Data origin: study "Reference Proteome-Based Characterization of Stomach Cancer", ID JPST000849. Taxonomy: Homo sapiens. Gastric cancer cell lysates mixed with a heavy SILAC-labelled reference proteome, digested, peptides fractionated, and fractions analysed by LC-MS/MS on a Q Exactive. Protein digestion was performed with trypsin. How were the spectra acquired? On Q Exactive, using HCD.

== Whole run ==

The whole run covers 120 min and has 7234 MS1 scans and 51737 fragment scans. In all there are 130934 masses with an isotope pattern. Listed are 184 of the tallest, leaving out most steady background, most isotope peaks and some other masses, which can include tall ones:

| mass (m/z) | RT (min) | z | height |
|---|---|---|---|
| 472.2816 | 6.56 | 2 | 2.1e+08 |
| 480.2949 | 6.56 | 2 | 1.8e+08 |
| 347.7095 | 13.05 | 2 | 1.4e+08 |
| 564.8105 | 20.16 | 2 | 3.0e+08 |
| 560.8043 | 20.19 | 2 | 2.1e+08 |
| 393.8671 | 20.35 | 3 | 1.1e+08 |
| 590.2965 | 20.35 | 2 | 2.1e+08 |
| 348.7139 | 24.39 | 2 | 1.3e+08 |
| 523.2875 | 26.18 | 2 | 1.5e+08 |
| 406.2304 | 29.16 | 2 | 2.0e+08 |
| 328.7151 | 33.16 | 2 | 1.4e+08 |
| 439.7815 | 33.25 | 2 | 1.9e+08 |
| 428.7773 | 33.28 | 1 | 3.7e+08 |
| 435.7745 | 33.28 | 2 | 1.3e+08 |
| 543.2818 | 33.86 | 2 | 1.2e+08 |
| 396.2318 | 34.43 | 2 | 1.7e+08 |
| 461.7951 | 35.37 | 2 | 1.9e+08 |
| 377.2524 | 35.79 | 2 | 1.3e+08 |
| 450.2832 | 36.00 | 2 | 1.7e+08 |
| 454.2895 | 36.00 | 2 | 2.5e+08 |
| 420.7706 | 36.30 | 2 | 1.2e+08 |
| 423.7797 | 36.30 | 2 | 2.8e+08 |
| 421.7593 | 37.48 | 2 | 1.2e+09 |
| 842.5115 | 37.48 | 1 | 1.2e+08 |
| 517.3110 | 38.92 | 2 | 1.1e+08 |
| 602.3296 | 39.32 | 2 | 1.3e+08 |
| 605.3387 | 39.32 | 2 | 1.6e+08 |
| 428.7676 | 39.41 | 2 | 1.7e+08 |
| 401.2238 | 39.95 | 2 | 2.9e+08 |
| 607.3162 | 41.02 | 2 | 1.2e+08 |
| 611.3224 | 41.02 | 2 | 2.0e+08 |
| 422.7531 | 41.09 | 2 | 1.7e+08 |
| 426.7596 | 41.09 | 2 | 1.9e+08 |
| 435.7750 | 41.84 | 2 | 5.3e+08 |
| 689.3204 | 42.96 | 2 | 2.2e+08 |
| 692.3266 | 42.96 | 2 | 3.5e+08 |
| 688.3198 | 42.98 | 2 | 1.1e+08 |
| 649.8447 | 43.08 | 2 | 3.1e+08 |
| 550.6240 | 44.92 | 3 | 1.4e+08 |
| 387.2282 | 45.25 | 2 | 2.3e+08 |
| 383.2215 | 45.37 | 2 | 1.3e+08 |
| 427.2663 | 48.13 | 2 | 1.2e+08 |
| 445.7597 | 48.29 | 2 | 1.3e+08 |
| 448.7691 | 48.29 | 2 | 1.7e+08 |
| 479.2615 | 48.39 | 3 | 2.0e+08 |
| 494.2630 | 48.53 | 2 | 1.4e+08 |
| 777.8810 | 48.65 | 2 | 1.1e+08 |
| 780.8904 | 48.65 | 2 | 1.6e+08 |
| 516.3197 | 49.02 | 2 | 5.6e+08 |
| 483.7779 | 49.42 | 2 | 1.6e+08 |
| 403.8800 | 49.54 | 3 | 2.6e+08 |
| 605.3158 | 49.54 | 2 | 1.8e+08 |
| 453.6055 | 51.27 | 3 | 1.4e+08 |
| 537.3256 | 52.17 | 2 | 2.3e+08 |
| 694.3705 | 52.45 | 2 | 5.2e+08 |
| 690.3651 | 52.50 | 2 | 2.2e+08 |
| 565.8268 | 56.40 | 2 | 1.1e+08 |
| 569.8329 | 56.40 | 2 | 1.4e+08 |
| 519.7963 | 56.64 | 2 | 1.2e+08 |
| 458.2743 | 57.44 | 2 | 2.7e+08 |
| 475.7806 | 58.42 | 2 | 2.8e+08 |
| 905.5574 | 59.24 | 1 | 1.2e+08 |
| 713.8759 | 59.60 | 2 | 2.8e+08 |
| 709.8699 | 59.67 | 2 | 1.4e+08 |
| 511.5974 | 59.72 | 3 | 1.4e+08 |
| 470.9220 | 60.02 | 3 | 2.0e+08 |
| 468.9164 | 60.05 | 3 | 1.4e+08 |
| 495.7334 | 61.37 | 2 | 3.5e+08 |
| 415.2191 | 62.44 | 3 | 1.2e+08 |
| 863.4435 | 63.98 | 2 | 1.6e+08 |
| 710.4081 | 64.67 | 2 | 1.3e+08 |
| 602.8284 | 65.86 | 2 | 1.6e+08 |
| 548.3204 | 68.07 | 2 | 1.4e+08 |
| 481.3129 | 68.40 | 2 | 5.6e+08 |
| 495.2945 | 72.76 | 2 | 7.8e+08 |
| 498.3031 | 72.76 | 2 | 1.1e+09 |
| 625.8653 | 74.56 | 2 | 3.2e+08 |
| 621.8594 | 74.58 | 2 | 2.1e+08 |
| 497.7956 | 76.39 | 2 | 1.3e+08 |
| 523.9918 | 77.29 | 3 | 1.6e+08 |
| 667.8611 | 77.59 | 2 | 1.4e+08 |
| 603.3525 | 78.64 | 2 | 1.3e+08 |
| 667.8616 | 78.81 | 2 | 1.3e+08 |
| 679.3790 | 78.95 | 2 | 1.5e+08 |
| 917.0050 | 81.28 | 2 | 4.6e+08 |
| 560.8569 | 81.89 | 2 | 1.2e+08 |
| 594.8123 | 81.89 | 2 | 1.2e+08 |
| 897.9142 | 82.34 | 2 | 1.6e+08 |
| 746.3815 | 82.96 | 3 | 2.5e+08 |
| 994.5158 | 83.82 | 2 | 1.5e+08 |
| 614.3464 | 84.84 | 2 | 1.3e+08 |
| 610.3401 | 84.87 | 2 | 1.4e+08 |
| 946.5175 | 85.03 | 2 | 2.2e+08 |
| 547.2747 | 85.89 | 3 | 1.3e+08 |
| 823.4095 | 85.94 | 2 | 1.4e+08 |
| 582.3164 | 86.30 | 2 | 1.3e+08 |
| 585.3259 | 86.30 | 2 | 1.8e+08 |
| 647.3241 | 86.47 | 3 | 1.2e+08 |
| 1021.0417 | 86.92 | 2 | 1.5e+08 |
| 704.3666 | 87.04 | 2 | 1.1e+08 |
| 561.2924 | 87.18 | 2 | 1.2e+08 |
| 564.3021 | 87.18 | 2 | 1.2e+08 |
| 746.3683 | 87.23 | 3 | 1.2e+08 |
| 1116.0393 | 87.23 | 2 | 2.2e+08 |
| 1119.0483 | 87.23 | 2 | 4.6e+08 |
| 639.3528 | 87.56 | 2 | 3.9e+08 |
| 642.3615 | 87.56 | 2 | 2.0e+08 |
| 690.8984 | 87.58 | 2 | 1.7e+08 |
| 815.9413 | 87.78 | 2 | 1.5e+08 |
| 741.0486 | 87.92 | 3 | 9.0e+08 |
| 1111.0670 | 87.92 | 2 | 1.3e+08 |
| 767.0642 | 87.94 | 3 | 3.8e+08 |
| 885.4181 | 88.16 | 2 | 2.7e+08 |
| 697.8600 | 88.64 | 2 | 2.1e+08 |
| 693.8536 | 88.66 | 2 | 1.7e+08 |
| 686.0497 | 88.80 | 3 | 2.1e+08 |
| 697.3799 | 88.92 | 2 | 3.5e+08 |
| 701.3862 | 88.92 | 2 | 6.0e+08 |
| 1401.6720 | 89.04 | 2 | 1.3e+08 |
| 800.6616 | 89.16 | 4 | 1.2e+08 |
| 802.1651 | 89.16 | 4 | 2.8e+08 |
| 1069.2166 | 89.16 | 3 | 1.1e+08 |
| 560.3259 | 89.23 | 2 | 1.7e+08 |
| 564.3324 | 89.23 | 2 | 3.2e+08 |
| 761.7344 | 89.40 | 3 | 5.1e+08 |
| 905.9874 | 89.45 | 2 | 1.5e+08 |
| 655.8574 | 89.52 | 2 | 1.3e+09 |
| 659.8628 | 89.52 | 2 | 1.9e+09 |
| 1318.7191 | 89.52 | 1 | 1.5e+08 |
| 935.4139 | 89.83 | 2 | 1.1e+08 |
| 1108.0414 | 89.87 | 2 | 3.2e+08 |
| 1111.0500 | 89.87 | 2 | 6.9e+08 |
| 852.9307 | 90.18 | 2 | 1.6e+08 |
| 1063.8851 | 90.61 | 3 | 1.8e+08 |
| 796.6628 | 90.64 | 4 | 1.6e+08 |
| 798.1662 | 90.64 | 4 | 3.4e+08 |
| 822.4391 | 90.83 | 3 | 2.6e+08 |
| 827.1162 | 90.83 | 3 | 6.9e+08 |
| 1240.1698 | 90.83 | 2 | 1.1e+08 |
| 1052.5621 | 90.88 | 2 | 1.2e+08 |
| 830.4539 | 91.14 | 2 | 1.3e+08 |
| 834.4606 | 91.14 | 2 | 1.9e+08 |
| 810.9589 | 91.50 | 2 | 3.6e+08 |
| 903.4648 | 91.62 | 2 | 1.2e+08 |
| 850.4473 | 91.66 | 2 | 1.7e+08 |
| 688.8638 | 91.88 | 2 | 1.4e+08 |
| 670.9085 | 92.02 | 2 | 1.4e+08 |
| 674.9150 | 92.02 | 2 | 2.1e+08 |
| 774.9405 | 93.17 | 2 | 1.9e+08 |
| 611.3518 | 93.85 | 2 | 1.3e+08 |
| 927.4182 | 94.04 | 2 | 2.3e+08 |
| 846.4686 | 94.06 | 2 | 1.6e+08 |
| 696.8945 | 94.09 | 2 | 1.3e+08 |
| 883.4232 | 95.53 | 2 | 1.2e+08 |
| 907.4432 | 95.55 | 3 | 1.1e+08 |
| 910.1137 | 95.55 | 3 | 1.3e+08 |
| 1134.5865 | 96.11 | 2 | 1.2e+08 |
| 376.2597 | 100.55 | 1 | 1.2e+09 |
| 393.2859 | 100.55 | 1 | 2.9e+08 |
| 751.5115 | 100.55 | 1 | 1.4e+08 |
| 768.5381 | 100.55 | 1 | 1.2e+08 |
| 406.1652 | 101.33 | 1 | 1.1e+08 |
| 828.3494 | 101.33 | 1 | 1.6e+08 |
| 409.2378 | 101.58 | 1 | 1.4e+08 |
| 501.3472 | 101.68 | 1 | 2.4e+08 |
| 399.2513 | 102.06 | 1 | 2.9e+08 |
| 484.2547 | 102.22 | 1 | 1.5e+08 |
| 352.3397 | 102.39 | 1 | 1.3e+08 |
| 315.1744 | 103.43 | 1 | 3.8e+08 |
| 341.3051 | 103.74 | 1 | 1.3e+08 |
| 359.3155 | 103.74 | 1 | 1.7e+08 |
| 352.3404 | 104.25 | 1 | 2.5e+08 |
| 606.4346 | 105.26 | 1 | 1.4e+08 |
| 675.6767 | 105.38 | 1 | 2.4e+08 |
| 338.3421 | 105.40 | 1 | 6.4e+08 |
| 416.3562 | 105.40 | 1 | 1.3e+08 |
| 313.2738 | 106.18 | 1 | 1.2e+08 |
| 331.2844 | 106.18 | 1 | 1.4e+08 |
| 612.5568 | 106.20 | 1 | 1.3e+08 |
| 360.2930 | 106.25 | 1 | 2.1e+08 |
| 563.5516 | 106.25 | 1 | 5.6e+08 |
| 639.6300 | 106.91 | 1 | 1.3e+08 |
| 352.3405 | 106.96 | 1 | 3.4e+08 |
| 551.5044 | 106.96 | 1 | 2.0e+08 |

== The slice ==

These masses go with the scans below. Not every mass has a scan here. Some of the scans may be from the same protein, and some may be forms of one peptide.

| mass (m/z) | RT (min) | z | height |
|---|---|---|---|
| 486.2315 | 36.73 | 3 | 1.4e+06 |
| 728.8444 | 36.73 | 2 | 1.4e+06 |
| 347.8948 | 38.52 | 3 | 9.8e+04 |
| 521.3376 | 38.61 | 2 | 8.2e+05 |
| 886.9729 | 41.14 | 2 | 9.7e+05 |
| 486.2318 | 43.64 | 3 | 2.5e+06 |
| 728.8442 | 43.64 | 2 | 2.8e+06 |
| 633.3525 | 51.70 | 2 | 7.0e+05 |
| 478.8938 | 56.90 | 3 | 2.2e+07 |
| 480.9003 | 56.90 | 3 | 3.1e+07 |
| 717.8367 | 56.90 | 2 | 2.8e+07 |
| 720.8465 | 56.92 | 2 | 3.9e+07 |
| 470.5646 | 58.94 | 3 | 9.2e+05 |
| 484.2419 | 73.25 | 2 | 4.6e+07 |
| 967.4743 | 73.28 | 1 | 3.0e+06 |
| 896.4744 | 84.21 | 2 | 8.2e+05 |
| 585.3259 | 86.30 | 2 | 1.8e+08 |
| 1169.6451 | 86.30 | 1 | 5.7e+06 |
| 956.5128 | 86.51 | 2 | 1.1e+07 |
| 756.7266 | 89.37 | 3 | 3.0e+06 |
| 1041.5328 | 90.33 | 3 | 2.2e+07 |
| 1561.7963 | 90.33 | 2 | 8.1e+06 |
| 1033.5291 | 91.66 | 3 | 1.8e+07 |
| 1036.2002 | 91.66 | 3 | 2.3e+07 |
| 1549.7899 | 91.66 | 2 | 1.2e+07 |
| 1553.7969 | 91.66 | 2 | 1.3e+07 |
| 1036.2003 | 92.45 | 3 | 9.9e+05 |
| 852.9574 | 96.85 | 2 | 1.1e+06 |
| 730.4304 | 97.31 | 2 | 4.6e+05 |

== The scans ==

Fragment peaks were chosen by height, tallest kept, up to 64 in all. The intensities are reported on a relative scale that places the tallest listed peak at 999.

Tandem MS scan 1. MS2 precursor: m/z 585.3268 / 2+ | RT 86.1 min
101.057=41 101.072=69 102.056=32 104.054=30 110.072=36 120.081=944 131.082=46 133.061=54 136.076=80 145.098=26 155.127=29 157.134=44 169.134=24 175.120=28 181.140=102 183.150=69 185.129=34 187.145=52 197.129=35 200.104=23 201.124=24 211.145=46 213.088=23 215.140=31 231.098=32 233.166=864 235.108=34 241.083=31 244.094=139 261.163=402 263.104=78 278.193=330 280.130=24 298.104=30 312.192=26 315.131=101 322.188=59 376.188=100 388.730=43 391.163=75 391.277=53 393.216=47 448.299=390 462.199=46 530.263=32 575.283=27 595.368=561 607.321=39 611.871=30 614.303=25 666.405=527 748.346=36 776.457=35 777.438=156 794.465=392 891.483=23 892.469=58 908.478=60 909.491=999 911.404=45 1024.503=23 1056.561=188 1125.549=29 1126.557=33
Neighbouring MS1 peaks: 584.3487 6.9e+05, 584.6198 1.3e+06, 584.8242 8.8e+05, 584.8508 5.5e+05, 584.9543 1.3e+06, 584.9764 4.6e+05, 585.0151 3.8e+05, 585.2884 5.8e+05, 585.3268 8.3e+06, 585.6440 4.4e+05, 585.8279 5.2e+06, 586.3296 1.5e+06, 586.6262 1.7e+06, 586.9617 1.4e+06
Ions assigned: y1 +R(+6) = 181.14; y2 +P = 278.19; y3 +L = 391.28; y4 +G = 448.30; y5 +F = 595.37; y6 +A = 666.41; y7 +Q = 794.47; y8 +D = 909.49; y9 +F = 1056.56; b2 +LF = 261.16; b3 +D = 376.19; b5 +QA = 575.28; y7-NH3 = 777.44; y8-H2O = 891.48; a2 = 233.17; internal LP-CO = 183.15; internal QA = 200.10; internal LP = 211.15; internal FD-CO = 235.11; internal DQ = 244.09; internal FD = 263.10; internal DQA = 315.13; internal FDQ = 391.16; internal FDQA = 462.20; immonium Q = 101.07; immonium F = 120.08
Possible identities:
- LFDQAFGLPR(+6), 0.99
Protein: Heat shock protein beta-1 (HSPB1, P04792)

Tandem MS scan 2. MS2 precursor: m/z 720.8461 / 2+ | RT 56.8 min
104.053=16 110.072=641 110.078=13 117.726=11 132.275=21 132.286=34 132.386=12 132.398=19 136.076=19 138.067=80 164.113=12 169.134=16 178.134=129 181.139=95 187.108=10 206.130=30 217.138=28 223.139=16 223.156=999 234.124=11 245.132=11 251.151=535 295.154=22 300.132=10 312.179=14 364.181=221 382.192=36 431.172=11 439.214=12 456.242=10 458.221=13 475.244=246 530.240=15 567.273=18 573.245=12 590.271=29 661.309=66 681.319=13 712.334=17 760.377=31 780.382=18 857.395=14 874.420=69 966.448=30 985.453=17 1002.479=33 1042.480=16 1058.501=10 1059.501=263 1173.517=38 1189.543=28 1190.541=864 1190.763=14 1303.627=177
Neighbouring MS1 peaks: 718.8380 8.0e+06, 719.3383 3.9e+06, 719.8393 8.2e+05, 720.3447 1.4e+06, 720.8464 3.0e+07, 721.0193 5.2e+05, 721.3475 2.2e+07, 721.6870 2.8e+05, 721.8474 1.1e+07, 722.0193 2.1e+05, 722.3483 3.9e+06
Ions assigned: y1 +R(+6) = 181.14; y2 +M = 312.18; y3 +Y = 475.24; y4 +D = 590.27; y5 +A = 661.31; y6 +V = 760.38; y7 +N = 874.42; y8 +Q = 1002.48; y9 +G = 1059.50; y10 +M = 1190.54; y11 +I = 1303.63; b2 +HI = 251.15; b3 +M = 382.19; b4 +G = 439.21; b5 +Q = 567.27; b6 +N = 681.32; b7 +V = 780.38; b9 +AD = 966.45; y1-NH3 = 164.11; y2-NH3 = 295.15; y3-NH3 = 458.22; y4-NH3 = 573.25; y7-NH3 = 857.40; y8-NH3 = 985.45; y9-NH3 = 1042.48; y10-NH3 = 1173.52; b3-H2O = 364.18; a2 = 223.16; prec-NH3²⁺ = 712.33; internal IM-CO = 217.14; internal IM = 245.13; internal GQN = 300.13; internal MGQN = 431.17; immonium M = 104.05; immonium H = 110.07; immonium Y = 136.08
Possible identities:
- HIMGQNVADYMR(+6), 0.99
Protein: Large ribosomal subunit protein uL18 (RPL5, P46777)

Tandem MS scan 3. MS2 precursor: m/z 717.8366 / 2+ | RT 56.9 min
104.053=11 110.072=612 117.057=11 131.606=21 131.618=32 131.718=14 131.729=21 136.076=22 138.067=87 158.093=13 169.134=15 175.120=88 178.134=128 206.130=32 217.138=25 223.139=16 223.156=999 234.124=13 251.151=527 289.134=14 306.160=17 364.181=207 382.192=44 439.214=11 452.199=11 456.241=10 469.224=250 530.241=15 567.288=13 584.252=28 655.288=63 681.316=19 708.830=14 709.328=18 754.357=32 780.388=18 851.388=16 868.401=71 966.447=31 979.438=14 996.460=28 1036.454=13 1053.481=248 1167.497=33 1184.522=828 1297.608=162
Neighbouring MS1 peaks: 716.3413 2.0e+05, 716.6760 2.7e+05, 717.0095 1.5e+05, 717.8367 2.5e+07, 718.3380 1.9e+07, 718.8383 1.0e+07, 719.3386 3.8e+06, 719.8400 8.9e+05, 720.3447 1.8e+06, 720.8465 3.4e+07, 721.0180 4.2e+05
Against scan 2, this peptide measures about 6.02 Da lighter. The peaks in common include that scan's b2, b3, b4, b6, b7 and b9. Shifted by that mass: that scan's y1 to 175.12, y2 to 306.16, y3 to 469.22, y4 to 584.25, y5 to 655.29.
Ions assigned: y1 +R = 175.12; y2 +M = 306.16; y3 +Y = 469.22; y4 +D = 584.25; y5 +A = 655.29; y6 +V = 754.36; y7 +N = 868.40; y8 +Q = 996.46; y9 +G = 1053.48; y10 +M = 1184.52; y11 +I = 1297.61; b2 +HI = 251.15; b3 +M = 382.19; b4 +G = 439.21; b6 +QN = 681.32; b7 +V = 780.39; b9 +AD = 966.45; y1-NH3 = 158.09; y2-NH3 = 289.13; y3-NH3 = 452.20; y8-NH3 = 979.44; y9-NH3 = 1036.45; y10-NH3 = 1167.50; b3-H2O = 364.18; a2 = 223.16; prec-H2O²⁺ = 708.83; prec-NH3²⁺ = 709.33; immonium M = 104.05; immonium H = 110.07; immonium Y = 136.08
Possible identities:
- HIMGQNVADYMR, 0.99
Protein: Large ribosomal subunit protein uL18 (RPL5, P46777)

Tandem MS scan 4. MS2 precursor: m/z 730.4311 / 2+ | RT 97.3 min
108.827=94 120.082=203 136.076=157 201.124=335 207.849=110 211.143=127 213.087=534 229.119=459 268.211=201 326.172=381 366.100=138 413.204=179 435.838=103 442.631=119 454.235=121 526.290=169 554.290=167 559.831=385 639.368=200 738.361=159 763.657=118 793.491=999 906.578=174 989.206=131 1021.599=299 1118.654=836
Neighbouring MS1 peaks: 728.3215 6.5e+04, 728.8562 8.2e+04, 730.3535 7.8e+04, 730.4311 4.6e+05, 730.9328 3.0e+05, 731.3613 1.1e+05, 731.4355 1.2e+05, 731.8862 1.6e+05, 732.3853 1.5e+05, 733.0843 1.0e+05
Ions assigned: y2 +LK(+8) = 268.21; y7 = 793.49; y8 +L = 906.58; y9 +D = 1021.60; y10 +P = 1118.65; y10²⁺ = 559.83; b2 +LD = 229.12; a2 = 201.12; internal LP = 211.14; internal PD = 213.09; internal DLP = 326.17; internal PLSD = 413.20; internal PLSDI = 526.29; internal PLSDIL = 639.37
Possible identities:
- LDLPDLPLSDILK(+8), 0.99
Protein: Cytospin-B (SPECC1, Q5M775)

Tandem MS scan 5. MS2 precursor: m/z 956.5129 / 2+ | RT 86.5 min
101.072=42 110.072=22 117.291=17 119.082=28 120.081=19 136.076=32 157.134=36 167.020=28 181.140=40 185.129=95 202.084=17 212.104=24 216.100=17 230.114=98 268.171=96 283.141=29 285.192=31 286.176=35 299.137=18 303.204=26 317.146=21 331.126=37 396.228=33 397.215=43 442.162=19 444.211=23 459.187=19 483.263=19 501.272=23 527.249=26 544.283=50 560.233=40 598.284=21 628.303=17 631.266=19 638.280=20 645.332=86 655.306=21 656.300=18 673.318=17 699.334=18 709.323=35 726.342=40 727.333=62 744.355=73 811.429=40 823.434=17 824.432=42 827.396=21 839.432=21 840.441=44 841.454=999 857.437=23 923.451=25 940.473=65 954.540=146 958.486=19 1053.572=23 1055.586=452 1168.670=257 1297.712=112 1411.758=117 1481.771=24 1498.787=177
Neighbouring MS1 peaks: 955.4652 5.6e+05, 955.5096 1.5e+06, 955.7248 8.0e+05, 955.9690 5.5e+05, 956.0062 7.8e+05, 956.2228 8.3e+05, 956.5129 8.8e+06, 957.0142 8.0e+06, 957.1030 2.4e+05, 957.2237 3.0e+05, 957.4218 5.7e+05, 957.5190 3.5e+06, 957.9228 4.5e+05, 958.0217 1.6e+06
Ions assigned: y1 +R(+6) = 181.14; y2 +S = 268.17; y3 +E = 397.22; y4 +F = 544.28; y5 +T = 645.33; y7 +PV = 841.45; y8 +I = 954.54; y9 +T = 1055.59; y10 +I = 1168.67; y11 +E = 1297.71; y12 +N = 1411.76; y13 +S = 1498.79; b2 +LA = 185.13; b3 +T = 286.18; b5 +QS = 501.27; b7 +NE = 744.36; b8 +I = 857.44; b9 +T = 958.49; y5-NH3 = 628.30; y7-NH3 = 824.43; y13-NH3 = 1481.77; b4-H2O = 396.23; b6-NH3 = 598.28; b7-H2O = 726.34; b7-NH3 = 727.33; b8-H2O = 839.43; b9-H2O = 940.47; a2 = 157.13; internal SN = 202.08; internal TQ-H2O = 212.10; internal QS = 216.10; internal TQ = 230.11; internal TQS-H2O = 299.14; internal TQS = 317.15; internal SNE = 331.13; internal SNEI = 444.21; internal QSNE = 459.19; immonium Q = 101.07; immonium F = 120.08
Possible identities:
- LATQSNEITIPVTFESR(+6), 0.99
Protein: Heat shock protein beta-1 (HSPB1, P04792)

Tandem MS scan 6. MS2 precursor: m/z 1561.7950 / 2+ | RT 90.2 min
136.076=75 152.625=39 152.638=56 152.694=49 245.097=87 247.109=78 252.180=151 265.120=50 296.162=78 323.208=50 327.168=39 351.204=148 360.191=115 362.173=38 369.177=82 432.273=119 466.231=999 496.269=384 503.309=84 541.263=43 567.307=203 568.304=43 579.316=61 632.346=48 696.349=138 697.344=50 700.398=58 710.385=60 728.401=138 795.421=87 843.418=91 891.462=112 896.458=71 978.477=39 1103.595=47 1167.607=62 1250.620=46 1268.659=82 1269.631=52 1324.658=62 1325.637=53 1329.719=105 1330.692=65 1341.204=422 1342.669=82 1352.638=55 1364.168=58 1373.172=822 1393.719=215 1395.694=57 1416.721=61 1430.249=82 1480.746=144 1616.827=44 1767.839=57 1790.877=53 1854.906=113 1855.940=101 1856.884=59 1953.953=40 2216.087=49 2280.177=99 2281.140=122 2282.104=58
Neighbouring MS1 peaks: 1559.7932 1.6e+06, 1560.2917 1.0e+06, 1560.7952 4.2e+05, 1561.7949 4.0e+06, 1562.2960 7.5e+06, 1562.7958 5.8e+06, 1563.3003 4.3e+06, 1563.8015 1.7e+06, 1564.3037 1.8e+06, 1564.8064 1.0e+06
Ions assigned: y2 +PK(+8) = 252.18; y4 +PM(ox) = 496.27; y5 +A = 567.31; y6 +E = 696.35; y7 +V = 795.42; y8 +T = 896.46; y11 +GTL = 1167.61; y13 +PE = 1393.72; y14 +S = 1480.75; y18 = 1854.91; y22 = 2280.18; y26²⁺ = 1324.66; y27²⁺ +P = 1373.17; b2 +YT = 265.12; b7 = 728.40; b8 +D = 843.42; b12 = 1268.66; y4-CH4SO = 432.27; y5-CH4SO = 503.31; y6-CH4SO = 632.35; y13-CH4SO = 1329.72; y27-CH4SO²⁺ = 1341.20; y27-H2O²⁺ = 1364.17; b2-H2O = 247.11; b3-H2O = 360.19; b7-H2O = 710.39; b12-H2O = 1250.62; internal PM(ox) = 245.10; internal PTQ = 327.17; internal PPGV = 351.20; internal PGVD = 369.18; internal PPGVD = 466.23; immonium Y = 136.08
Possible identities:
- YTLPPGVDPTQVSSSLSPEGTLTVEAPM(ox)PK(+8), 0.99
Protein: Heat shock protein beta-1 (HSPB1, P04792)

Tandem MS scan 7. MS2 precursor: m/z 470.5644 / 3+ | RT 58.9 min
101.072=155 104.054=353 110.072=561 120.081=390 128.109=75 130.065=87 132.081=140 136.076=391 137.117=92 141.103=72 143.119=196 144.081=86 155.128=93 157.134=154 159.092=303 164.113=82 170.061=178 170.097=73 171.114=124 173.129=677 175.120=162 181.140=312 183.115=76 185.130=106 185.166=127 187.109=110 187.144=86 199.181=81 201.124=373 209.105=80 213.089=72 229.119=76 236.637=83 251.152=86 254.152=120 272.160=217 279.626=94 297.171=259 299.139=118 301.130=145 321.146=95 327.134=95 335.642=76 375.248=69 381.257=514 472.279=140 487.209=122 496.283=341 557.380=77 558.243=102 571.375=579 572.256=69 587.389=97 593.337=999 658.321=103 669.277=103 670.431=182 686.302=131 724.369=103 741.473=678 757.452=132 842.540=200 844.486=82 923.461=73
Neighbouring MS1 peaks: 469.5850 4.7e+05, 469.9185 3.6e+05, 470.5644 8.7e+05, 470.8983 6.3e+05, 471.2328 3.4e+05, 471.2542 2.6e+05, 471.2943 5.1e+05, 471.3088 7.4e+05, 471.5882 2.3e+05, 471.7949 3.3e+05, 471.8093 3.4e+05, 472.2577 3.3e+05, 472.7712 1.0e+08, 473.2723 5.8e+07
Ions assigned: y1 +R(+6) = 181.14; y3 +SL = 381.26; y4 +D = 496.28; y5 +P = 593.34; y5²⁺ = 297.17; y6 +M = 724.37; y8 +AQ = 923.46; b3 +WYH = 487.21; b4 +A = 558.24; b4²⁺ = 279.63; b5 +Q = 686.30; y1-NH3 = 164.11; b5-NH3 = 669.28; immonium Q = 101.07; immonium M = 104.05; immonium H = 110.07; immonium Y = 136.08; immonium W = 159.09
Possible identities:
- WYHAQMPDSLR(+6), 0.99
Protein: Protein ELYS (AHCTF1, Q8WYP5)

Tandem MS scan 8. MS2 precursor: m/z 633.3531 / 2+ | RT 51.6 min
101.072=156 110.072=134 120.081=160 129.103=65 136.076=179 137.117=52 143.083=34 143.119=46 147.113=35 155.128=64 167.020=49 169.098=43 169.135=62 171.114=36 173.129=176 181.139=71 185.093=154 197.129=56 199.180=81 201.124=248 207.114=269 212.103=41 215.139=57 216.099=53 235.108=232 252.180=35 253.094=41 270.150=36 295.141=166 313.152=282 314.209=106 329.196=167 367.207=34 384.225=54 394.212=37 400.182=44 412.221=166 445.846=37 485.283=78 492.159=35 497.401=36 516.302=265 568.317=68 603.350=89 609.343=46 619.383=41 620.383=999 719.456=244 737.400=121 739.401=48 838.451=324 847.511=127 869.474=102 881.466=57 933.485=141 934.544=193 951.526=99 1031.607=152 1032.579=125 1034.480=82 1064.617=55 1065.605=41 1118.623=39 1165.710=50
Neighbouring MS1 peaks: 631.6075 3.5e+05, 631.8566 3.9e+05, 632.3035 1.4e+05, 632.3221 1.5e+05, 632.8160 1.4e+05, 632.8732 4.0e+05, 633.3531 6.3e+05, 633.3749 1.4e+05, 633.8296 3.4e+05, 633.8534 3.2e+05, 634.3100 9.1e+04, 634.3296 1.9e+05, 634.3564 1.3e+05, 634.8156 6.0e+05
Ions assigned: y1 +R(+6) = 181.14; y5 = 620.38; y6 +V = 719.46; y7 +Q = 847.51; y8 +S = 934.54; y9²⁺ +P = 516.30; y10 +S = 1118.62; b2 +FS = 235.11; b8-H2O = 838.45; a2 = 207.11; internal VP-CO = 169.14; internal SP = 185.09; internal VP = 197.13; internal SQ = 216.10; internal PSQ-H2O = 295.14; internal PSQ = 313.15; internal SPSQ = 400.18; internal PSQV = 412.22; immonium Q = 101.07; immonium F = 120.08
Possible identities:
- FSPSQVPIQTR(+6), 0.99
Protein: Calmodulin-regulated spectrin-associated protein 2 (CAMSAP2, Q08AD1)

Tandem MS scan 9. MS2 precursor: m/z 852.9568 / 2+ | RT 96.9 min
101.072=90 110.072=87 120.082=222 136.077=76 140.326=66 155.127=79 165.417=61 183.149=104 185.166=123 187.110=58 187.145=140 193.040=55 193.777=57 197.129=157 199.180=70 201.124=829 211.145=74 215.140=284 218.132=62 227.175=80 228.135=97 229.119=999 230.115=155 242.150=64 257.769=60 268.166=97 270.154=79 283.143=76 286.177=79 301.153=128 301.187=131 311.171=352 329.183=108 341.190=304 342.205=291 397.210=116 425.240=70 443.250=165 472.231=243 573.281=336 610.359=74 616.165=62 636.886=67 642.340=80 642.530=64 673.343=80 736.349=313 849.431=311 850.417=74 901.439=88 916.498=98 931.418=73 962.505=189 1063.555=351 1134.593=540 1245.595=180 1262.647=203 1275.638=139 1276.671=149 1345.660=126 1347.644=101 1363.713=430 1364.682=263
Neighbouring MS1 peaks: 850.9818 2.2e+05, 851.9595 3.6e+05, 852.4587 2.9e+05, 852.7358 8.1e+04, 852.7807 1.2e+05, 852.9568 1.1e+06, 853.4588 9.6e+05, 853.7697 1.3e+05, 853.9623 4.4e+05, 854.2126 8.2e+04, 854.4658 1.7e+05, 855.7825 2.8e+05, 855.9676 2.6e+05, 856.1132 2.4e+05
Ions assigned: y1 +K(+8) = 155.13; y2 +D = 270.15; y3 +A = 341.19; y4 +M = 472.23; y5 +T = 573.28; y6 +Y = 736.35; y7 +L = 849.43; y8 +L = 962.51; y9 +T = 1063.56; y10 +A = 1134.59; y11 +Q = 1262.65; y12 +T = 1363.71; b2 +DL = 229.12; b3 +I = 342.21; b4 +T = 443.25; b6 +QA = 642.34; y12-H2O²⁺ = 673.34; b4-H2O = 425.24; a2 = 201.12; internal IT-CO = 187.15; internal IT-H2O = 197.13; internal LI-CO = 199.18; internal IT = 215.14; internal LI = 227.18; internal TQ = 230.12; internal ATL-H2O = 268.17; internal ATL = 286.18; internal TQA = 301.15; immonium Q = 101.07; immonium Y = 136.08
Possible identities:
- DLITQATLLYTMADK(+8), 0.99
Protein: RNA polymerase-associated protein CTR9 homolog (CTR9, Q6PD62)

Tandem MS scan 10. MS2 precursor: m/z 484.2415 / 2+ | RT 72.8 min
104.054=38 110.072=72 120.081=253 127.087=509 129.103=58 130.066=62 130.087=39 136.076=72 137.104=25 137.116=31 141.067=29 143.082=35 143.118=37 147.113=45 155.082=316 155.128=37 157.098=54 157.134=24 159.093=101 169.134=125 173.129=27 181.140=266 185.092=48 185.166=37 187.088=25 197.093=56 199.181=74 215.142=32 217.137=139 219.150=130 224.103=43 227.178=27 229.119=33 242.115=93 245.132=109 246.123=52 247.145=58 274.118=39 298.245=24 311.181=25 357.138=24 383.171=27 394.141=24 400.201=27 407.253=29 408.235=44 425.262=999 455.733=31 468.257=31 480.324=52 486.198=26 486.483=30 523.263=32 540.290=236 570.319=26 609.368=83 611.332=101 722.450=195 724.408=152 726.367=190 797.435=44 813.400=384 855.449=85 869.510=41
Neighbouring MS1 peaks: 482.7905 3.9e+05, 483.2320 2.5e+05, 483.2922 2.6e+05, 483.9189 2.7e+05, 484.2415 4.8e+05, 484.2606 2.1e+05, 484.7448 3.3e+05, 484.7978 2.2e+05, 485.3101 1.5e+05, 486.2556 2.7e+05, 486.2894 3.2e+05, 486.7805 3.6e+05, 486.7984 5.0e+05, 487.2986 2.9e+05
Ions assigned: y1 +R(+6) = 181.14; y3 +PF = 425.26; y4 +D = 540.29; y5 +W = 726.37; y6 +S = 813.40; y7²⁺ +P = 455.73; b2 +GP = 155.08; b3 +S = 242.12; y2-NH3 = 311.18; y3-H2O = 407.25; y3-NH3 = 408.24; y4-NH3 = 523.26; b3-H2O = 224.10; a2 = 127.09; internal PS-CO = 157.10; internal PS = 185.09; internal SW-CO = 246.12; internal SW = 274.12; internal PSWD = 486.20; immonium F = 120.08; immonium W = 159.09
Possible identities:
- GPSWDPFR(+6), 0.99
Protein: Heat shock protein beta-1 (HSPB1, P04792)

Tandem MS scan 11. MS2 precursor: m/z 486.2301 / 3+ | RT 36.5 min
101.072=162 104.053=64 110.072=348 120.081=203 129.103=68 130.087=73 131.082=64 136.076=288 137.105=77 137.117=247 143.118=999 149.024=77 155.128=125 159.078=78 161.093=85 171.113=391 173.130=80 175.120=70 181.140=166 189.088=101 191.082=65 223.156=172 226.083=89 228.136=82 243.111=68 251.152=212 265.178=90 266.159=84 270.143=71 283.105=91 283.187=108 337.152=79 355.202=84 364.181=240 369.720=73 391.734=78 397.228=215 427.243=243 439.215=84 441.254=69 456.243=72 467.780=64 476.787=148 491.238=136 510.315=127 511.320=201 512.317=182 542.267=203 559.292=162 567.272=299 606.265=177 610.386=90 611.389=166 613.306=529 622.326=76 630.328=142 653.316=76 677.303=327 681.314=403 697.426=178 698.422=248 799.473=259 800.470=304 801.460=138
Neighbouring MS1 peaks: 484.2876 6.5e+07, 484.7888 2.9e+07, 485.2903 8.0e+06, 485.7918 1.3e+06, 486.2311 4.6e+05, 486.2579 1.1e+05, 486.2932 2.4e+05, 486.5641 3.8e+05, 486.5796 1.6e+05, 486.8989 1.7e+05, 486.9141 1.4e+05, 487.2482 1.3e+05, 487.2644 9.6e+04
Compared with scan 2, the neutral mass is about 15.99 Da heavier. The peaks in common include scan 2's b2, b4, b5, b6 and y1. Shifted by that mass: that scan's y3 to 491.24, y4 to 606.27, y5 to 677.30.
Ions assigned: y1 +R(+6) = 181.14; y3 +YM(ox) = 491.24; y4 +D = 606.27; y5 +A = 677.30; b2 +HI = 251.15; b4 +MG = 439.22; b5 +Q = 567.27; b6 +N = 681.31; y3-CH4SO = 427.24; y4-CH4SO = 542.27; y5-CH4SO = 613.31; b3-H2O = 364.18; a2 = 223.16; a6 = 653.32; immonium Q = 101.07; immonium M = 104.05; immonium H = 110.07; immonium Y = 136.08
Possible identities:
- HIMGQNVADYM(ox)R(+6), 0.99
Protein: Large ribosomal subunit protein uL18 (RPL5, P46777)

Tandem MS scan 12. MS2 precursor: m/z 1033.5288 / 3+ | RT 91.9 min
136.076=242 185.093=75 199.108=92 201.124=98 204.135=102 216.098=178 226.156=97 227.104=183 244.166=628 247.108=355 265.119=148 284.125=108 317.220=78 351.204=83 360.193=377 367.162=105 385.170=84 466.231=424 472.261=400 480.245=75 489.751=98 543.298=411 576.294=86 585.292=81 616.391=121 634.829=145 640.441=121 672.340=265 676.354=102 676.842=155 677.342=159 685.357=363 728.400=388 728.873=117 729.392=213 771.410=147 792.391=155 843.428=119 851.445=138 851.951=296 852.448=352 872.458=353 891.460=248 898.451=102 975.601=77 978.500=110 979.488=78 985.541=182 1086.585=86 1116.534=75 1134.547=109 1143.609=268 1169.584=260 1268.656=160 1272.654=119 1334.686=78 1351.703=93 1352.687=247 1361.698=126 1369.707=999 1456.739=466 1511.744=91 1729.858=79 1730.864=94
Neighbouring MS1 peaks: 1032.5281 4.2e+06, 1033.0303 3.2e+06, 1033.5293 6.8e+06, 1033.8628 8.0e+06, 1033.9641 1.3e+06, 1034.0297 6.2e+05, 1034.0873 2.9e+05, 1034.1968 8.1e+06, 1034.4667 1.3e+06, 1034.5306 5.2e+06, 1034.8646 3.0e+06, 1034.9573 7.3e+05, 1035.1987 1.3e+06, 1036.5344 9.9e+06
Relative to scan 6, the neutral mass is about 24.01 Da lighter. The peaks in common include that scan's b2, b7, b8 and b12. Shifted by that mass: scan 6's y4 to 472.26, y5 to 543.30, y6 to 672.34, y7 to 771.41, y8 to 872.46.
Ions assigned: y2 +PK = 244.17; y4 +PM = 472.26; y5 +A = 543.30; y6 +E = 672.34; y7 +V = 771.41; y8 +T = 872.46; y9 +L = 985.54; y10 +T = 1086.59; y11 +G = 1143.61; y12 +E = 1272.65; y13 +P = 1369.71; y13²⁺ = 685.36; y14 +S = 1456.74; y14²⁺ = 728.87; b2 +YT = 265.12; b7 = 728.40; b8 +D = 843.43; b11 +PTQ = 1169.58; b12 +V = 1268.66; b17 = 1729.86; y2-H2O = 226.16; y13-H2O = 1351.70; y13-NH3 = 1352.69; y13-H2O²⁺ = 676.35; y13-NH3²⁺ = 676.84; b2-H2O = 247.11; b3-H2O = 360.19; b15-H2O = 1511.74; internal SP = 185.09; internal PT = 199.11; internal SL = 201.12; internal PE = 227.10; internal PEG = 284.13; internal PPGV = 351.20; internal PEGT = 385.17; internal PPGVD = 466.23; immonium Y = 136.08; y13-NH3²⁺ isotope = 677.34; b17 isotope = 1730.86
Possible identities:
- YTLPPGVDPTQVSSSLSPEGTLTVEAPMPK, 0.99
Protein: Heat shock protein beta-1 (HSPB1, P04792)

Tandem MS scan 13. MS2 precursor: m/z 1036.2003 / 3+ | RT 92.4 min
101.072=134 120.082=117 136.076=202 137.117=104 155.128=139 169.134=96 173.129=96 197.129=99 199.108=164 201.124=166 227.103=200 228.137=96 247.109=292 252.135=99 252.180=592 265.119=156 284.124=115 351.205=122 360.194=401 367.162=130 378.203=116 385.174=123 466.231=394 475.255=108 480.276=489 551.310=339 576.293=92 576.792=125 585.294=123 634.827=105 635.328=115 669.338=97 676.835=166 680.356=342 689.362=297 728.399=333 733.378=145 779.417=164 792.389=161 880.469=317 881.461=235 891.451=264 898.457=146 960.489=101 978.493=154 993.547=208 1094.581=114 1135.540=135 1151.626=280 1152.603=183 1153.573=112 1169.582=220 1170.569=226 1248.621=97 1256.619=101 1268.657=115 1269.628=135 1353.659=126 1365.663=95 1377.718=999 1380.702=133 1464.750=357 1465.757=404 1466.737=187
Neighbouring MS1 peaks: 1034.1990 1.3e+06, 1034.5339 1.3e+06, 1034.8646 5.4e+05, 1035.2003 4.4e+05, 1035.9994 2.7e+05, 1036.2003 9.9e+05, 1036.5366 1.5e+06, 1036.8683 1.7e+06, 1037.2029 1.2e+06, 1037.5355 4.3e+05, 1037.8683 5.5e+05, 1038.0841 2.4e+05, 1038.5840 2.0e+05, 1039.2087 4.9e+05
Relative to scan 12, this peptide measures about 8.01 Da heavier. The peaks in common include scan 12's b2, b7, b11 and b12. Moved by the same mass: scan 12's y2 to 252.18, y4 to 480.28, y5 to 551.31, y6 to 680.36, y7 to 779.42.
Ions assigned: y1 +K(+8) = 155.13; y2 +P = 252.18; y4 +PM = 480.28; y5 +A = 551.31; y6 +E = 680.36; y7 +V = 779.42; y8 +T = 880.47; y9 +L = 993.55; y11 +GT = 1151.63; y13 +PE = 1377.72; y13²⁺ = 689.36; y14 +S = 1464.75; b2 +YT = 265.12; b3 +L = 378.20; b4 +P = 475.26; b7 +PGV = 728.40; b11 = 1169.58; b12 +V = 1268.66; y1-H2O = 137.12; y19-H2O²⁺ = 960.49; b2-H2O = 247.11; b3-H2O = 360.19; internal SL-CO = 173.13; internal PT = 199.11; internal SL = 201.12; internal PE = 227.10; internal PPG = 252.14; internal PEG = 284.12; internal PPGV = 351.21; internal PEGT = 385.17; internal PPGVD = 466.23; immonium Q = 101.07; immonium Y = 136.08; y14 isotope = 1465.76
Possible identities:
- YTLPPGVDPTQVSSSLSPEGTLTVEAPMPK(+8), 0.99
Protein: Heat shock protein beta-1 (HSPB1, P04792)

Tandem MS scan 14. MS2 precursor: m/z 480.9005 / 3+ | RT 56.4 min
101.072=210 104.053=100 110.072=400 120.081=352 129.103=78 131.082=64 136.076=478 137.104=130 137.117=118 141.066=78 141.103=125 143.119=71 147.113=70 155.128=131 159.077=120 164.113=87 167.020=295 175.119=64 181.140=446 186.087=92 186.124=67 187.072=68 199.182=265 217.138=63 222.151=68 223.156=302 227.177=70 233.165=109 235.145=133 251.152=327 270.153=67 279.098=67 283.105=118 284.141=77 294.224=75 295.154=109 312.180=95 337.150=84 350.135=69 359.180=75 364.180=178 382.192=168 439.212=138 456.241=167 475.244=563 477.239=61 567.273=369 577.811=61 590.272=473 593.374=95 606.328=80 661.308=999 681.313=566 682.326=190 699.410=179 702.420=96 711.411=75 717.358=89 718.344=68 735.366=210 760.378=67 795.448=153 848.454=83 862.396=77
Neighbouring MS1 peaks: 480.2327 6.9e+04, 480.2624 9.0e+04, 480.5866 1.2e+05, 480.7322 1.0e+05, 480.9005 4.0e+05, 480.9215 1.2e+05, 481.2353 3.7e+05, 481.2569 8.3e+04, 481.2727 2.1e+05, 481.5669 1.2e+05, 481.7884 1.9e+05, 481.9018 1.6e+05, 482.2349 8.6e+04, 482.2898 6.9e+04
The same neutral mass as scan 2, at another charge and at about the same time. Recurring here: that scan's b5, b6, y1, y2, y3, y4, y5 and y6.
Ions assigned: y1 +R(+6) = 181.14; y2 +M = 312.18; y3 +Y = 475.24; y4 +D = 590.27; y5 +A = 661.31; y6 +V = 760.38; b2 +HI = 251.15; b3 +M = 382.19; b4 +G = 439.21; b5 +Q = 567.27; b5²⁺ = 284.14; b6 +N = 681.31; y1-NH3 = 164.11; y2-NH3 = 295.15; b3-H2O = 364.18; a2 = 223.16; internal AD-CO = 159.08; internal GQ = 186.09; internal AD = 187.07; internal DY = 279.10; internal ADY = 350.14; immonium Q = 101.07; immonium M = 104.05; immonium H = 110.07; immonium Y = 136.08
Possible identities:
- HIMGQNVADYMR(+6), 0.99
Protein: Large ribosomal subunit protein uL18 (RPL5, P46777)

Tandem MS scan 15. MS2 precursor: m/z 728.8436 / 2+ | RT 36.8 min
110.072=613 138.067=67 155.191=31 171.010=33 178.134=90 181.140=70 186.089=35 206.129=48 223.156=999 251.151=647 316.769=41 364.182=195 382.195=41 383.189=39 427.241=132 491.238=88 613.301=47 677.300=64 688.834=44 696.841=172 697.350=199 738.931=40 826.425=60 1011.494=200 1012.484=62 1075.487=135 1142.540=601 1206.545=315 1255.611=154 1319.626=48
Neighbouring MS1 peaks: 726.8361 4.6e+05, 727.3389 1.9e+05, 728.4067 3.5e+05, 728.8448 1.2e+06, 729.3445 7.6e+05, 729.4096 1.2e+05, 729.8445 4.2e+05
Same neutral mass as scan 11, at another charge and at about the same time. Shared peaks include that scan's b2, y1, y3 and y5.
Ions assigned: y1 +R(+6) = 181.14; y3 +YM(ox) = 491.24; y5 +AD = 677.30; y9 = 1075.49; y10 +M = 1206.55; y11 +I = 1319.63; b2 +HI = 251.15; b3 +M = 382.20; y3-CH4SO = 427.24; y5-CH4SO = 613.30; y9-CH4SO = 1011.49; y10-CH4SO = 1142.54; b3-H2O = 364.18; a2 = 223.16; prec-CH4SO²⁺ = 696.84; internal GQ = 186.09; immonium H = 110.07
Possible identities:
- HIMGQNVADYM(ox)R(+6), 0.99
Protein: Large ribosomal subunit protein uL18 (RPL5, P46777)

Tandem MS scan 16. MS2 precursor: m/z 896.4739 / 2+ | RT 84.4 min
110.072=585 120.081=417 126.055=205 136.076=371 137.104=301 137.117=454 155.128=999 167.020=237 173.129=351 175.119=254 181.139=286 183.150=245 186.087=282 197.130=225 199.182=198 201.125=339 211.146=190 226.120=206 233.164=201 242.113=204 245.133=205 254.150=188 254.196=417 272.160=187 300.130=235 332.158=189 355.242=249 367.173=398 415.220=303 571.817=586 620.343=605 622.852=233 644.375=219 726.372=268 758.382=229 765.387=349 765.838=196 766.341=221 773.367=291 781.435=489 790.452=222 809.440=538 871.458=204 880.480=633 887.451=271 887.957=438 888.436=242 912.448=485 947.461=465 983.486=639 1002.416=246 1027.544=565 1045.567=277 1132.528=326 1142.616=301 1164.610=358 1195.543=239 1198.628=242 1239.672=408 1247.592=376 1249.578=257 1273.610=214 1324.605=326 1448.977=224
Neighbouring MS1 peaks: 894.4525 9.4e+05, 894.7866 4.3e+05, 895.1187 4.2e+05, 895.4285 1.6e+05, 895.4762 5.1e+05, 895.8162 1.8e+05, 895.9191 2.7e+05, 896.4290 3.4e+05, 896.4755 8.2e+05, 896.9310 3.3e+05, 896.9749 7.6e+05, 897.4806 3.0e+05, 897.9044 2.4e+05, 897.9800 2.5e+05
Ions assigned: y1 +K(+8) = 155.13; y2 +V = 254.20; y3 +T = 355.24; y7 = 809.44; y8 +A = 880.48; y9 +F = 1027.54; y10 +H = 1164.61; b4 = 415.22; b7 +VNH = 765.39; b8 +F = 912.45; b9 +A = 983.49; b12 +PDE = 1324.61; y1-H2O = 137.12; prec-H2O²⁺ = 887.45; prec-NH3²⁺ = 887.96; immonium H = 110.07; immonium F = 120.08
Possible identities:
- VSLDVNHFAPDELTVK(+8), 0.99
Protein: Heat shock protein beta-1 (HSPB1, P04792)

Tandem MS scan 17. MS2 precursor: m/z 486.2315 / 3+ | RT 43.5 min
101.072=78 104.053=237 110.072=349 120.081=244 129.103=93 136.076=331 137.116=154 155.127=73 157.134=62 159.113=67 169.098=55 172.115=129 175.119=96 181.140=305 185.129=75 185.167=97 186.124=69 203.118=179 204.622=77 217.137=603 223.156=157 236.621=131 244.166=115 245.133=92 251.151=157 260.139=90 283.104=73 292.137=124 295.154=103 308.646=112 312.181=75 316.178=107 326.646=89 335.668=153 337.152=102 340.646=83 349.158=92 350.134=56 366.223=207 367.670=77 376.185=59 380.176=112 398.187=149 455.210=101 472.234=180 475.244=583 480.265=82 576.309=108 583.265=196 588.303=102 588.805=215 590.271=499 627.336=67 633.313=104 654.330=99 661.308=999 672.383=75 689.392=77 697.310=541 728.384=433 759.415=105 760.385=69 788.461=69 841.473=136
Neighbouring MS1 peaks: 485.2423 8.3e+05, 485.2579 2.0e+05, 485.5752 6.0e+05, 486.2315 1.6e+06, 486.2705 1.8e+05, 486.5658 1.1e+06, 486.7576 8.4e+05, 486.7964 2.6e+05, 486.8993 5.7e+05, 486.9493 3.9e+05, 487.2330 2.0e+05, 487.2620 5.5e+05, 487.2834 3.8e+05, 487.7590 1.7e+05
Against scan 14, the neutral mass is about 15.99 Da heavier. Recurring here: that scan's b2, y1, y2, y3, y4, y5 and y6. Shifted by that mass, divided by the ion's charge: that scan's b3 to 398.19, b4 to 455.21, b5 to 583.27, b5²⁺ to 292.14, b6 to 697.31.
Ions assigned: y1 +R(+6) = 181.14; y2 +M = 312.18; y3 +Y = 475.24; y4 +D = 590.27; y5 +A = 661.31; y6 +V = 760.39; b2 +HI = 251.15; b3 +M(ox) = 398.19; b4 +G = 455.21; b5 +Q = 583.27; b5²⁺ = 292.14; b6 +N = 697.31; b6²⁺ = 349.16; y2-NH3 = 295.15; b3-H2O = 380.18; b6-CH4SO = 633.31; b6-NH3²⁺ = 340.65; a2 = 223.16; internal ADY = 350.13; immonium Q = 101.07; immonium M = 104.05; immonium H = 110.07; immonium Y = 136.08
Possible identities:
- HIM(ox)GQNVADYMR(+6), 0.99
Protein: Large ribosomal subunit protein uL18 (RPL5, P46777)

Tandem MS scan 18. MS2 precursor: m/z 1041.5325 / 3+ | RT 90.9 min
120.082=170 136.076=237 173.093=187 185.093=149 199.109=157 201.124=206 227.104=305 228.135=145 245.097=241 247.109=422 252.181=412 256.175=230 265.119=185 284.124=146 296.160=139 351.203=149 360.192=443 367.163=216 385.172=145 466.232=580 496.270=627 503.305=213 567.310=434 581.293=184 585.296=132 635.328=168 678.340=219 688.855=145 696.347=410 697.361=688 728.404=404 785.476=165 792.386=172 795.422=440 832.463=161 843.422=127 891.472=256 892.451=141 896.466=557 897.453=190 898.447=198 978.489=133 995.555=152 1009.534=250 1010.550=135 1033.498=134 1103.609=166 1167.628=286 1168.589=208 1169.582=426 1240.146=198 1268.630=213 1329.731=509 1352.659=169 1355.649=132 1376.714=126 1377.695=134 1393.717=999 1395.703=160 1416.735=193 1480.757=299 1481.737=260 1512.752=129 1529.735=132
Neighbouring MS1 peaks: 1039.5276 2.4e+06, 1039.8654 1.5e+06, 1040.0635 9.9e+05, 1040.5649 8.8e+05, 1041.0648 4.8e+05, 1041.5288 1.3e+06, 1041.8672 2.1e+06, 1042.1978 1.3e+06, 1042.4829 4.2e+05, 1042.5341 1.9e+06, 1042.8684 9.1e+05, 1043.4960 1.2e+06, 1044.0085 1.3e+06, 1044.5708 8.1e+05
Same neutral mass as scan 6, in a different charge state. Shared peaks include scan 6's y4, y5, y6, y7, y8, y11, y13 and y14.
Ions assigned: y2 +PK(+8) = 252.18; y4 +PM(ox) = 496.27; y5 +A = 567.31; y6 +E = 696.35; y7 +V = 795.42; y8 +T = 896.47; y9 +L = 1009.53; y11 +GT = 1167.63; y13 +PE = 1393.72; y13²⁺ = 697.36; y14 +S = 1480.76; b2 +YT = 265.12; b7 = 728.40; b8 +D = 843.42; b11 +PTQ = 1169.58; b12 +V = 1268.63; b15 +SSS = 1529.74; y5-CH4SO = 503.31; y6-H2O = 678.34; y8-CH4SO = 832.46; y13-NH3²⁺ = 688.86; b2-H2O = 247.11; b3-H2O = 360.19; internal SP = 185.09; internal PT = 199.11; internal SL = 201.12; internal PE = 227.10; internal QV = 228.14; internal PM(ox) = 245.10; internal PEG = 284.12; internal PPGV = 351.20; internal PEGT = 385.17; internal PPGVD = 466.23; immonium Y = 136.08
Possible identities:
- YTLPPGVDPTQVSSSLSPEGTLTVEAPM(ox)PK(+8), 0.99
Protein: Heat shock protein beta-1 (HSPB1, P04792)

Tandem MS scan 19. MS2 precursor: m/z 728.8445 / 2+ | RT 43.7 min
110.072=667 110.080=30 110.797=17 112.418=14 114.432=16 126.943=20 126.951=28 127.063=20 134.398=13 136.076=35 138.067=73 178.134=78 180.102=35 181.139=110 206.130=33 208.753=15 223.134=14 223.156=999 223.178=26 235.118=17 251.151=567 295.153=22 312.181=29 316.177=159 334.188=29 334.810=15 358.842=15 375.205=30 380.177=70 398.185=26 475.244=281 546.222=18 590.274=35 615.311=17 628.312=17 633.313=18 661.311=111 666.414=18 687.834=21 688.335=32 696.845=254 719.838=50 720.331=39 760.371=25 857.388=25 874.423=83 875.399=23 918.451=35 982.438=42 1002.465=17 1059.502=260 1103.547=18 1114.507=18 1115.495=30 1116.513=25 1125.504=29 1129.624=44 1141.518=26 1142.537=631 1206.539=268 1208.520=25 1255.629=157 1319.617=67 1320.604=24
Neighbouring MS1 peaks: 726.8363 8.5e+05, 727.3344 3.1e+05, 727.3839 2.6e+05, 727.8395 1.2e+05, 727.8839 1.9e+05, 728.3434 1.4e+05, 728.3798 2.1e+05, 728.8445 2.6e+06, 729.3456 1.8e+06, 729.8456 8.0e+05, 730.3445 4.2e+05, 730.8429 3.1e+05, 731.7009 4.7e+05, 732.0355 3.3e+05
The same neutral mass as scan 17, in a different charge state and at about the same time. Recurring here: that scan's b2, b3, y1, y2, y3, y4, y5 and y6.
Ions assigned: y1 +R(+6) = 181.14; y2 +M = 312.18; y3 +Y = 475.24; y4 +D = 590.27; y5 +A = 661.31; y6 +V = 760.37; y7 +N = 874.42; y8 +Q = 1002.47; y9 +G = 1059.50; y10 +M(ox) = 1206.54; y11 +I = 1319.62; b2 +HI = 251.15; b3 +M(ox) = 398.19; b9 = 982.44; y2-NH3 = 295.15; y7-NH3 = 857.39; y10-CH4SO = 1142.54; y11-CH4SO = 1255.63; b3-CH4SO = 334.19; b3-H2O = 380.18; b6-CH4SO = 633.31; b9-CH4SO = 918.45; a2 = 223.16; prec-CH4SO²⁺ = 696.85; prec-H2O²⁺ = 719.84; prec-NH3²⁺ = 720.33; immonium H = 110.07; immonium Y = 136.08
Possible identities:
- HIM(ox)GQNVADYMR(+6), 0.99
Protein: Large ribosomal subunit protein uL18 (RPL5, P46777)

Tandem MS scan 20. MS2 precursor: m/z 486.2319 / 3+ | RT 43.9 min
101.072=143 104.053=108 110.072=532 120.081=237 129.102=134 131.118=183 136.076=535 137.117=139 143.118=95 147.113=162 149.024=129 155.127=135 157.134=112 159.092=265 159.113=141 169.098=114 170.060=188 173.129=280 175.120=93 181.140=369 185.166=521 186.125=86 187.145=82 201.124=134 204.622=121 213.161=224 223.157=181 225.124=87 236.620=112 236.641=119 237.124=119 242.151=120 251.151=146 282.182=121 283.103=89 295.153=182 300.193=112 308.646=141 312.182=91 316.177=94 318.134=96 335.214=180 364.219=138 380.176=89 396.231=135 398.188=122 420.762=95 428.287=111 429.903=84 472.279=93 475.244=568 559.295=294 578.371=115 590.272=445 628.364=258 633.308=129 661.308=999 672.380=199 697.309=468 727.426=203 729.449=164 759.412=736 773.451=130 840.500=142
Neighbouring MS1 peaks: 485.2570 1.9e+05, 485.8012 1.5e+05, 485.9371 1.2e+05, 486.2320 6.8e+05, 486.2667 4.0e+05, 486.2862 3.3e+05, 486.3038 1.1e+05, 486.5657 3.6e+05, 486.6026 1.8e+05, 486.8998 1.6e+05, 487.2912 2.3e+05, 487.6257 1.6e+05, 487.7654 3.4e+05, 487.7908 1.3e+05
The same neutral mass as scan 19, in a different charge state and at about the same time. The peaks in common include that scan's b2, b3, y1, y2, y3, y4 and y5.
Ions assigned: y1 +R(+6) = 181.14; y2 +M = 312.18; y3 +Y = 475.24; y4 +D = 590.27; y5 +A = 661.31; b2 +HI = 251.15; b3 +M(ox) = 398.19; b6 +GQN = 697.31; y2-NH3 = 295.15; b3-H2O = 380.18; b6-CH4SO = 633.31; a2 = 223.16; immonium Q = 101.07; immonium M = 104.05; immonium H = 110.07; immonium Y = 136.08
Possible identities:
- HIM(ox)GQNVADYMR(+6), 0.99
Protein: Large ribosomal subunit protein uL18 (RPL5, P46777)

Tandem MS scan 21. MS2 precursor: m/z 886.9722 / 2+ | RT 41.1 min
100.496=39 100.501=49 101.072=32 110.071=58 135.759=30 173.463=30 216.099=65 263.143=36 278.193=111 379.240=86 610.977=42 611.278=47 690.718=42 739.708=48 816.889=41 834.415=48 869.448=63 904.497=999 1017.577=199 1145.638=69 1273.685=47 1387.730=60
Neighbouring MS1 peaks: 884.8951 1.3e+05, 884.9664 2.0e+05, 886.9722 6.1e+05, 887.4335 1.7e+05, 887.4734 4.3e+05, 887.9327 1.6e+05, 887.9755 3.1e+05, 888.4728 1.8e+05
Ions assigned: y2 +PR(+6) = 278.19; y3 +T = 379.24; y8 = 904.50; y9 +I = 1017.58; y10 +Q = 1145.64; y11 +Q = 1273.69; y12 +N = 1387.73; b8 = 869.45; b6-NH3 = 611.28; internal SQ = 216.10; immonium Q = 101.07
Possible identities:
- GLSQNQQIPQNSVTPR(+6), 0.90
Protein: Protein ELYS (AHCTF1, Q8WYP5)

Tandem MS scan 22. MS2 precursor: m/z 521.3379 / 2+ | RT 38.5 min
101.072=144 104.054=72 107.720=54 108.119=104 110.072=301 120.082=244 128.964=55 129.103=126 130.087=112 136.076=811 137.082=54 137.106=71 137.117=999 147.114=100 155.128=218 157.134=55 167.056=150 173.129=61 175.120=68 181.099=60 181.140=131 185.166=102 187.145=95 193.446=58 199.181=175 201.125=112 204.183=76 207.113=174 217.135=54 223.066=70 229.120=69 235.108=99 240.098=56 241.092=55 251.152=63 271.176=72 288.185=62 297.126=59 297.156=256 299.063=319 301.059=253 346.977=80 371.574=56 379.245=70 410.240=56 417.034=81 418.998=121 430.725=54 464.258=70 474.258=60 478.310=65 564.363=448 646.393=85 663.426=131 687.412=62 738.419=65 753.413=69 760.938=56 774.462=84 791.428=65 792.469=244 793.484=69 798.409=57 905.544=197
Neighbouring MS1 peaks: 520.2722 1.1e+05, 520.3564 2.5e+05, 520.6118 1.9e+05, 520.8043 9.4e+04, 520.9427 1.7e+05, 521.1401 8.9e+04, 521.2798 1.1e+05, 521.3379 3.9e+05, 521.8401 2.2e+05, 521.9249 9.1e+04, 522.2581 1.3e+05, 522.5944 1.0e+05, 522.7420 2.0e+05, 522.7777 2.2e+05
Ions assigned: y1 +K(+8) = 155.13; y5 = 564.36; y6 +V = 663.43; y7 +E = 792.47; y8 +I = 905.54; b3 +K(+8)IE = 379.25; b4 +V = 478.31; b5²⁺ +P = 288.19; b6 +A = 646.39; b7 +Q = 774.46; y1-H2O = 137.12; immonium Q = 101.07
Possible identities:
- K(+8)IEVPAQLK(+8), 0.99
Protein: Protein ELYS (AHCTF1, Q8WYP5)

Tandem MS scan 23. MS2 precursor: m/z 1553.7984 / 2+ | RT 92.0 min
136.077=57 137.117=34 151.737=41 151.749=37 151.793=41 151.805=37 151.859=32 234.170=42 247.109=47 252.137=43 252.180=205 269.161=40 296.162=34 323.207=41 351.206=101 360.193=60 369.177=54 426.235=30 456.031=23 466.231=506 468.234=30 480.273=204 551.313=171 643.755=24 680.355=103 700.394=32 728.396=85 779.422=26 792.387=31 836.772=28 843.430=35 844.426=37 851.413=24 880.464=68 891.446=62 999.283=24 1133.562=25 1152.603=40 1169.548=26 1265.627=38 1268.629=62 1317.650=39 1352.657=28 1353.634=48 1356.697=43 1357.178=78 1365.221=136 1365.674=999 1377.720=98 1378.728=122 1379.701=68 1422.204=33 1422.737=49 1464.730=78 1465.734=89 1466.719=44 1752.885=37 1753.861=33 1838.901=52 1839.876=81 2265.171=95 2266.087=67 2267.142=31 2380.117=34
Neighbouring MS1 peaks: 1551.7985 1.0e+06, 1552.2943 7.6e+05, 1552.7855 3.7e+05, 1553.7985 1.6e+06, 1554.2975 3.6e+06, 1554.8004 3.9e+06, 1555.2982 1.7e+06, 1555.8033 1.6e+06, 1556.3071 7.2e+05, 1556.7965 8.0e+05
Same neutral mass as scan 13, in a different charge state and at about the same time. Recurring here: scan 13's y2, y4, y5, y6, y7, y8, y13 and y14.
Ions assigned: y2 +PK(+8) = 252.18; y4 +PM = 480.27; y5 +A = 551.31; y6 +E = 680.36; y7 +V = 779.42; y8 +T = 880.46; y13 = 1377.72; y14 +S = 1464.73; y18 = 1838.90; b7 = 728.40; b8 +D = 843.43; b12 = 1268.63; y1-H2O = 137.12; y2-H2O = 234.17; y27-NH3²⁺ = 1356.70; b2-H2O = 247.11; b3-H2O = 360.19; internal PPG = 252.14; internal PPGV = 351.21; internal PGVD = 369.18; internal PTQV = 426.24; internal PPGVD = 466.23; immonium Y = 136.08; b8 isotope = 844.43; y13 isotope = 1378.73; y14 isotope = 1465.73
Possible identities:
- YTLPPGVDPTQVSSSLSPEGTLTVEAPMPK(+8), 0.90
Protein: Heat shock protein beta-1 (HSPB1, P04792)

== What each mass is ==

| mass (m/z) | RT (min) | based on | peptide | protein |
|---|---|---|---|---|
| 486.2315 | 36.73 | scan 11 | HIMGQNVADYM(ox)R(+6) | RPL5 |
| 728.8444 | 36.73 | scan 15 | HIMGQNVADYM(ox)R(+6) | RPL5 |
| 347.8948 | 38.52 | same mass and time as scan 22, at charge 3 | K(+8)IEVPAQLK(+8) | AHCTF1 |
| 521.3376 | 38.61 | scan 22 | K(+8)IEVPAQLK(+8) | AHCTF1 |
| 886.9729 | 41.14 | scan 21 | GLSQNQQIPQNSVTPR(+6) | AHCTF1 |
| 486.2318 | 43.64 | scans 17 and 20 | HIM(ox)GQNVADYMR(+6) | RPL5 |
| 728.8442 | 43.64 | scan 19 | HIM(ox)GQNVADYMR(+6) | RPL5 |
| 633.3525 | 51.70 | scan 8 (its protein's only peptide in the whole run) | FSPSQVPIQTR(+6) | CAMSAP2 (rests on one peptide) |
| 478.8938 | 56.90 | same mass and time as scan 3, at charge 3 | HIMGQNVADYMR | RPL5 |
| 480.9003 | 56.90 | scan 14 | HIMGQNVADYMR(+6) | RPL5 |
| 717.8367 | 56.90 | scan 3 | HIMGQNVADYMR | RPL5 |
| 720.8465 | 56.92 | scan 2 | HIMGQNVADYMR(+6) | RPL5 |
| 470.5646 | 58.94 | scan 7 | WYHAQMPDSLR(+6) | AHCTF1 |
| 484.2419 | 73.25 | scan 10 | GPSWDPFR(+6) | HSPB1 |
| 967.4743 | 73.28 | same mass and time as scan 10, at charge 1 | GPSWDPFR(+6) | HSPB1 |
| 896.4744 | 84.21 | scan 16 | VSLDVNHFAPDELTVK(+8) | HSPB1 |
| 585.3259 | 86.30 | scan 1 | LFDQAFGLPR(+6) | HSPB1 |
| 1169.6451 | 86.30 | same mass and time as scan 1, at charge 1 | LFDQAFGLPR(+6) | HSPB1 |
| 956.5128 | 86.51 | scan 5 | LATQSNEITIPVTFESR(+6) | HSPB1 |
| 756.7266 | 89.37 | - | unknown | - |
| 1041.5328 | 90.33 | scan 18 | YTLPPGVDPTQVSSSLSPEGTLTVEAPM(ox)PK(+8) | HSPB1 |
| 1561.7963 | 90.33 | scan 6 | YTLPPGVDPTQVSSSLSPEGTLTVEAPM(ox)PK(+8) | HSPB1 |
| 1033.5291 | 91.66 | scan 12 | YTLPPGVDPTQVSSSLSPEGTLTVEAPMPK | HSPB1 |
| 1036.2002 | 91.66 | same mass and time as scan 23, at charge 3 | YTLPPGVDPTQVSSSLSPEGTLTVEAPMPK(+8) | HSPB1 |
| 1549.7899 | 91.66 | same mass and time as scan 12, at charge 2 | YTLPPGVDPTQVSSSLSPEGTLTVEAPMPK | HSPB1 |
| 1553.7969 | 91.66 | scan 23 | YTLPPGVDPTQVSSSLSPEGTLTVEAPMPK(+8) | HSPB1 |
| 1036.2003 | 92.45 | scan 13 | YTLPPGVDPTQVSSSLSPEGTLTVEAPMPK(+8) | HSPB1 |
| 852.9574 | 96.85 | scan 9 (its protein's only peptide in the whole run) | DLITQATLLYTMADK(+8) | CTR9 (rests on one peptide) |
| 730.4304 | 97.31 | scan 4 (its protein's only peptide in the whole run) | LDLPDLPLSDILK(+8) | SPECC1 (rests on one peptide) |

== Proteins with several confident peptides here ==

- Scans 1, 5, 6, 10, 12, 13, 16, 18 and 23: 5 peptides of Heat shock protein beta-1 (HSPB1, P04792). These scans cover residues 13-20, 28-37, 97-112 and 142-188 of its 205 residues.
- Scans 7, 21 and 22: 3 peptides of Protein ELYS (AHCTF1, Q8WYP5). These scans cover residues 407-417, 1795-1810 and 2133-2141 of its 2266 residues.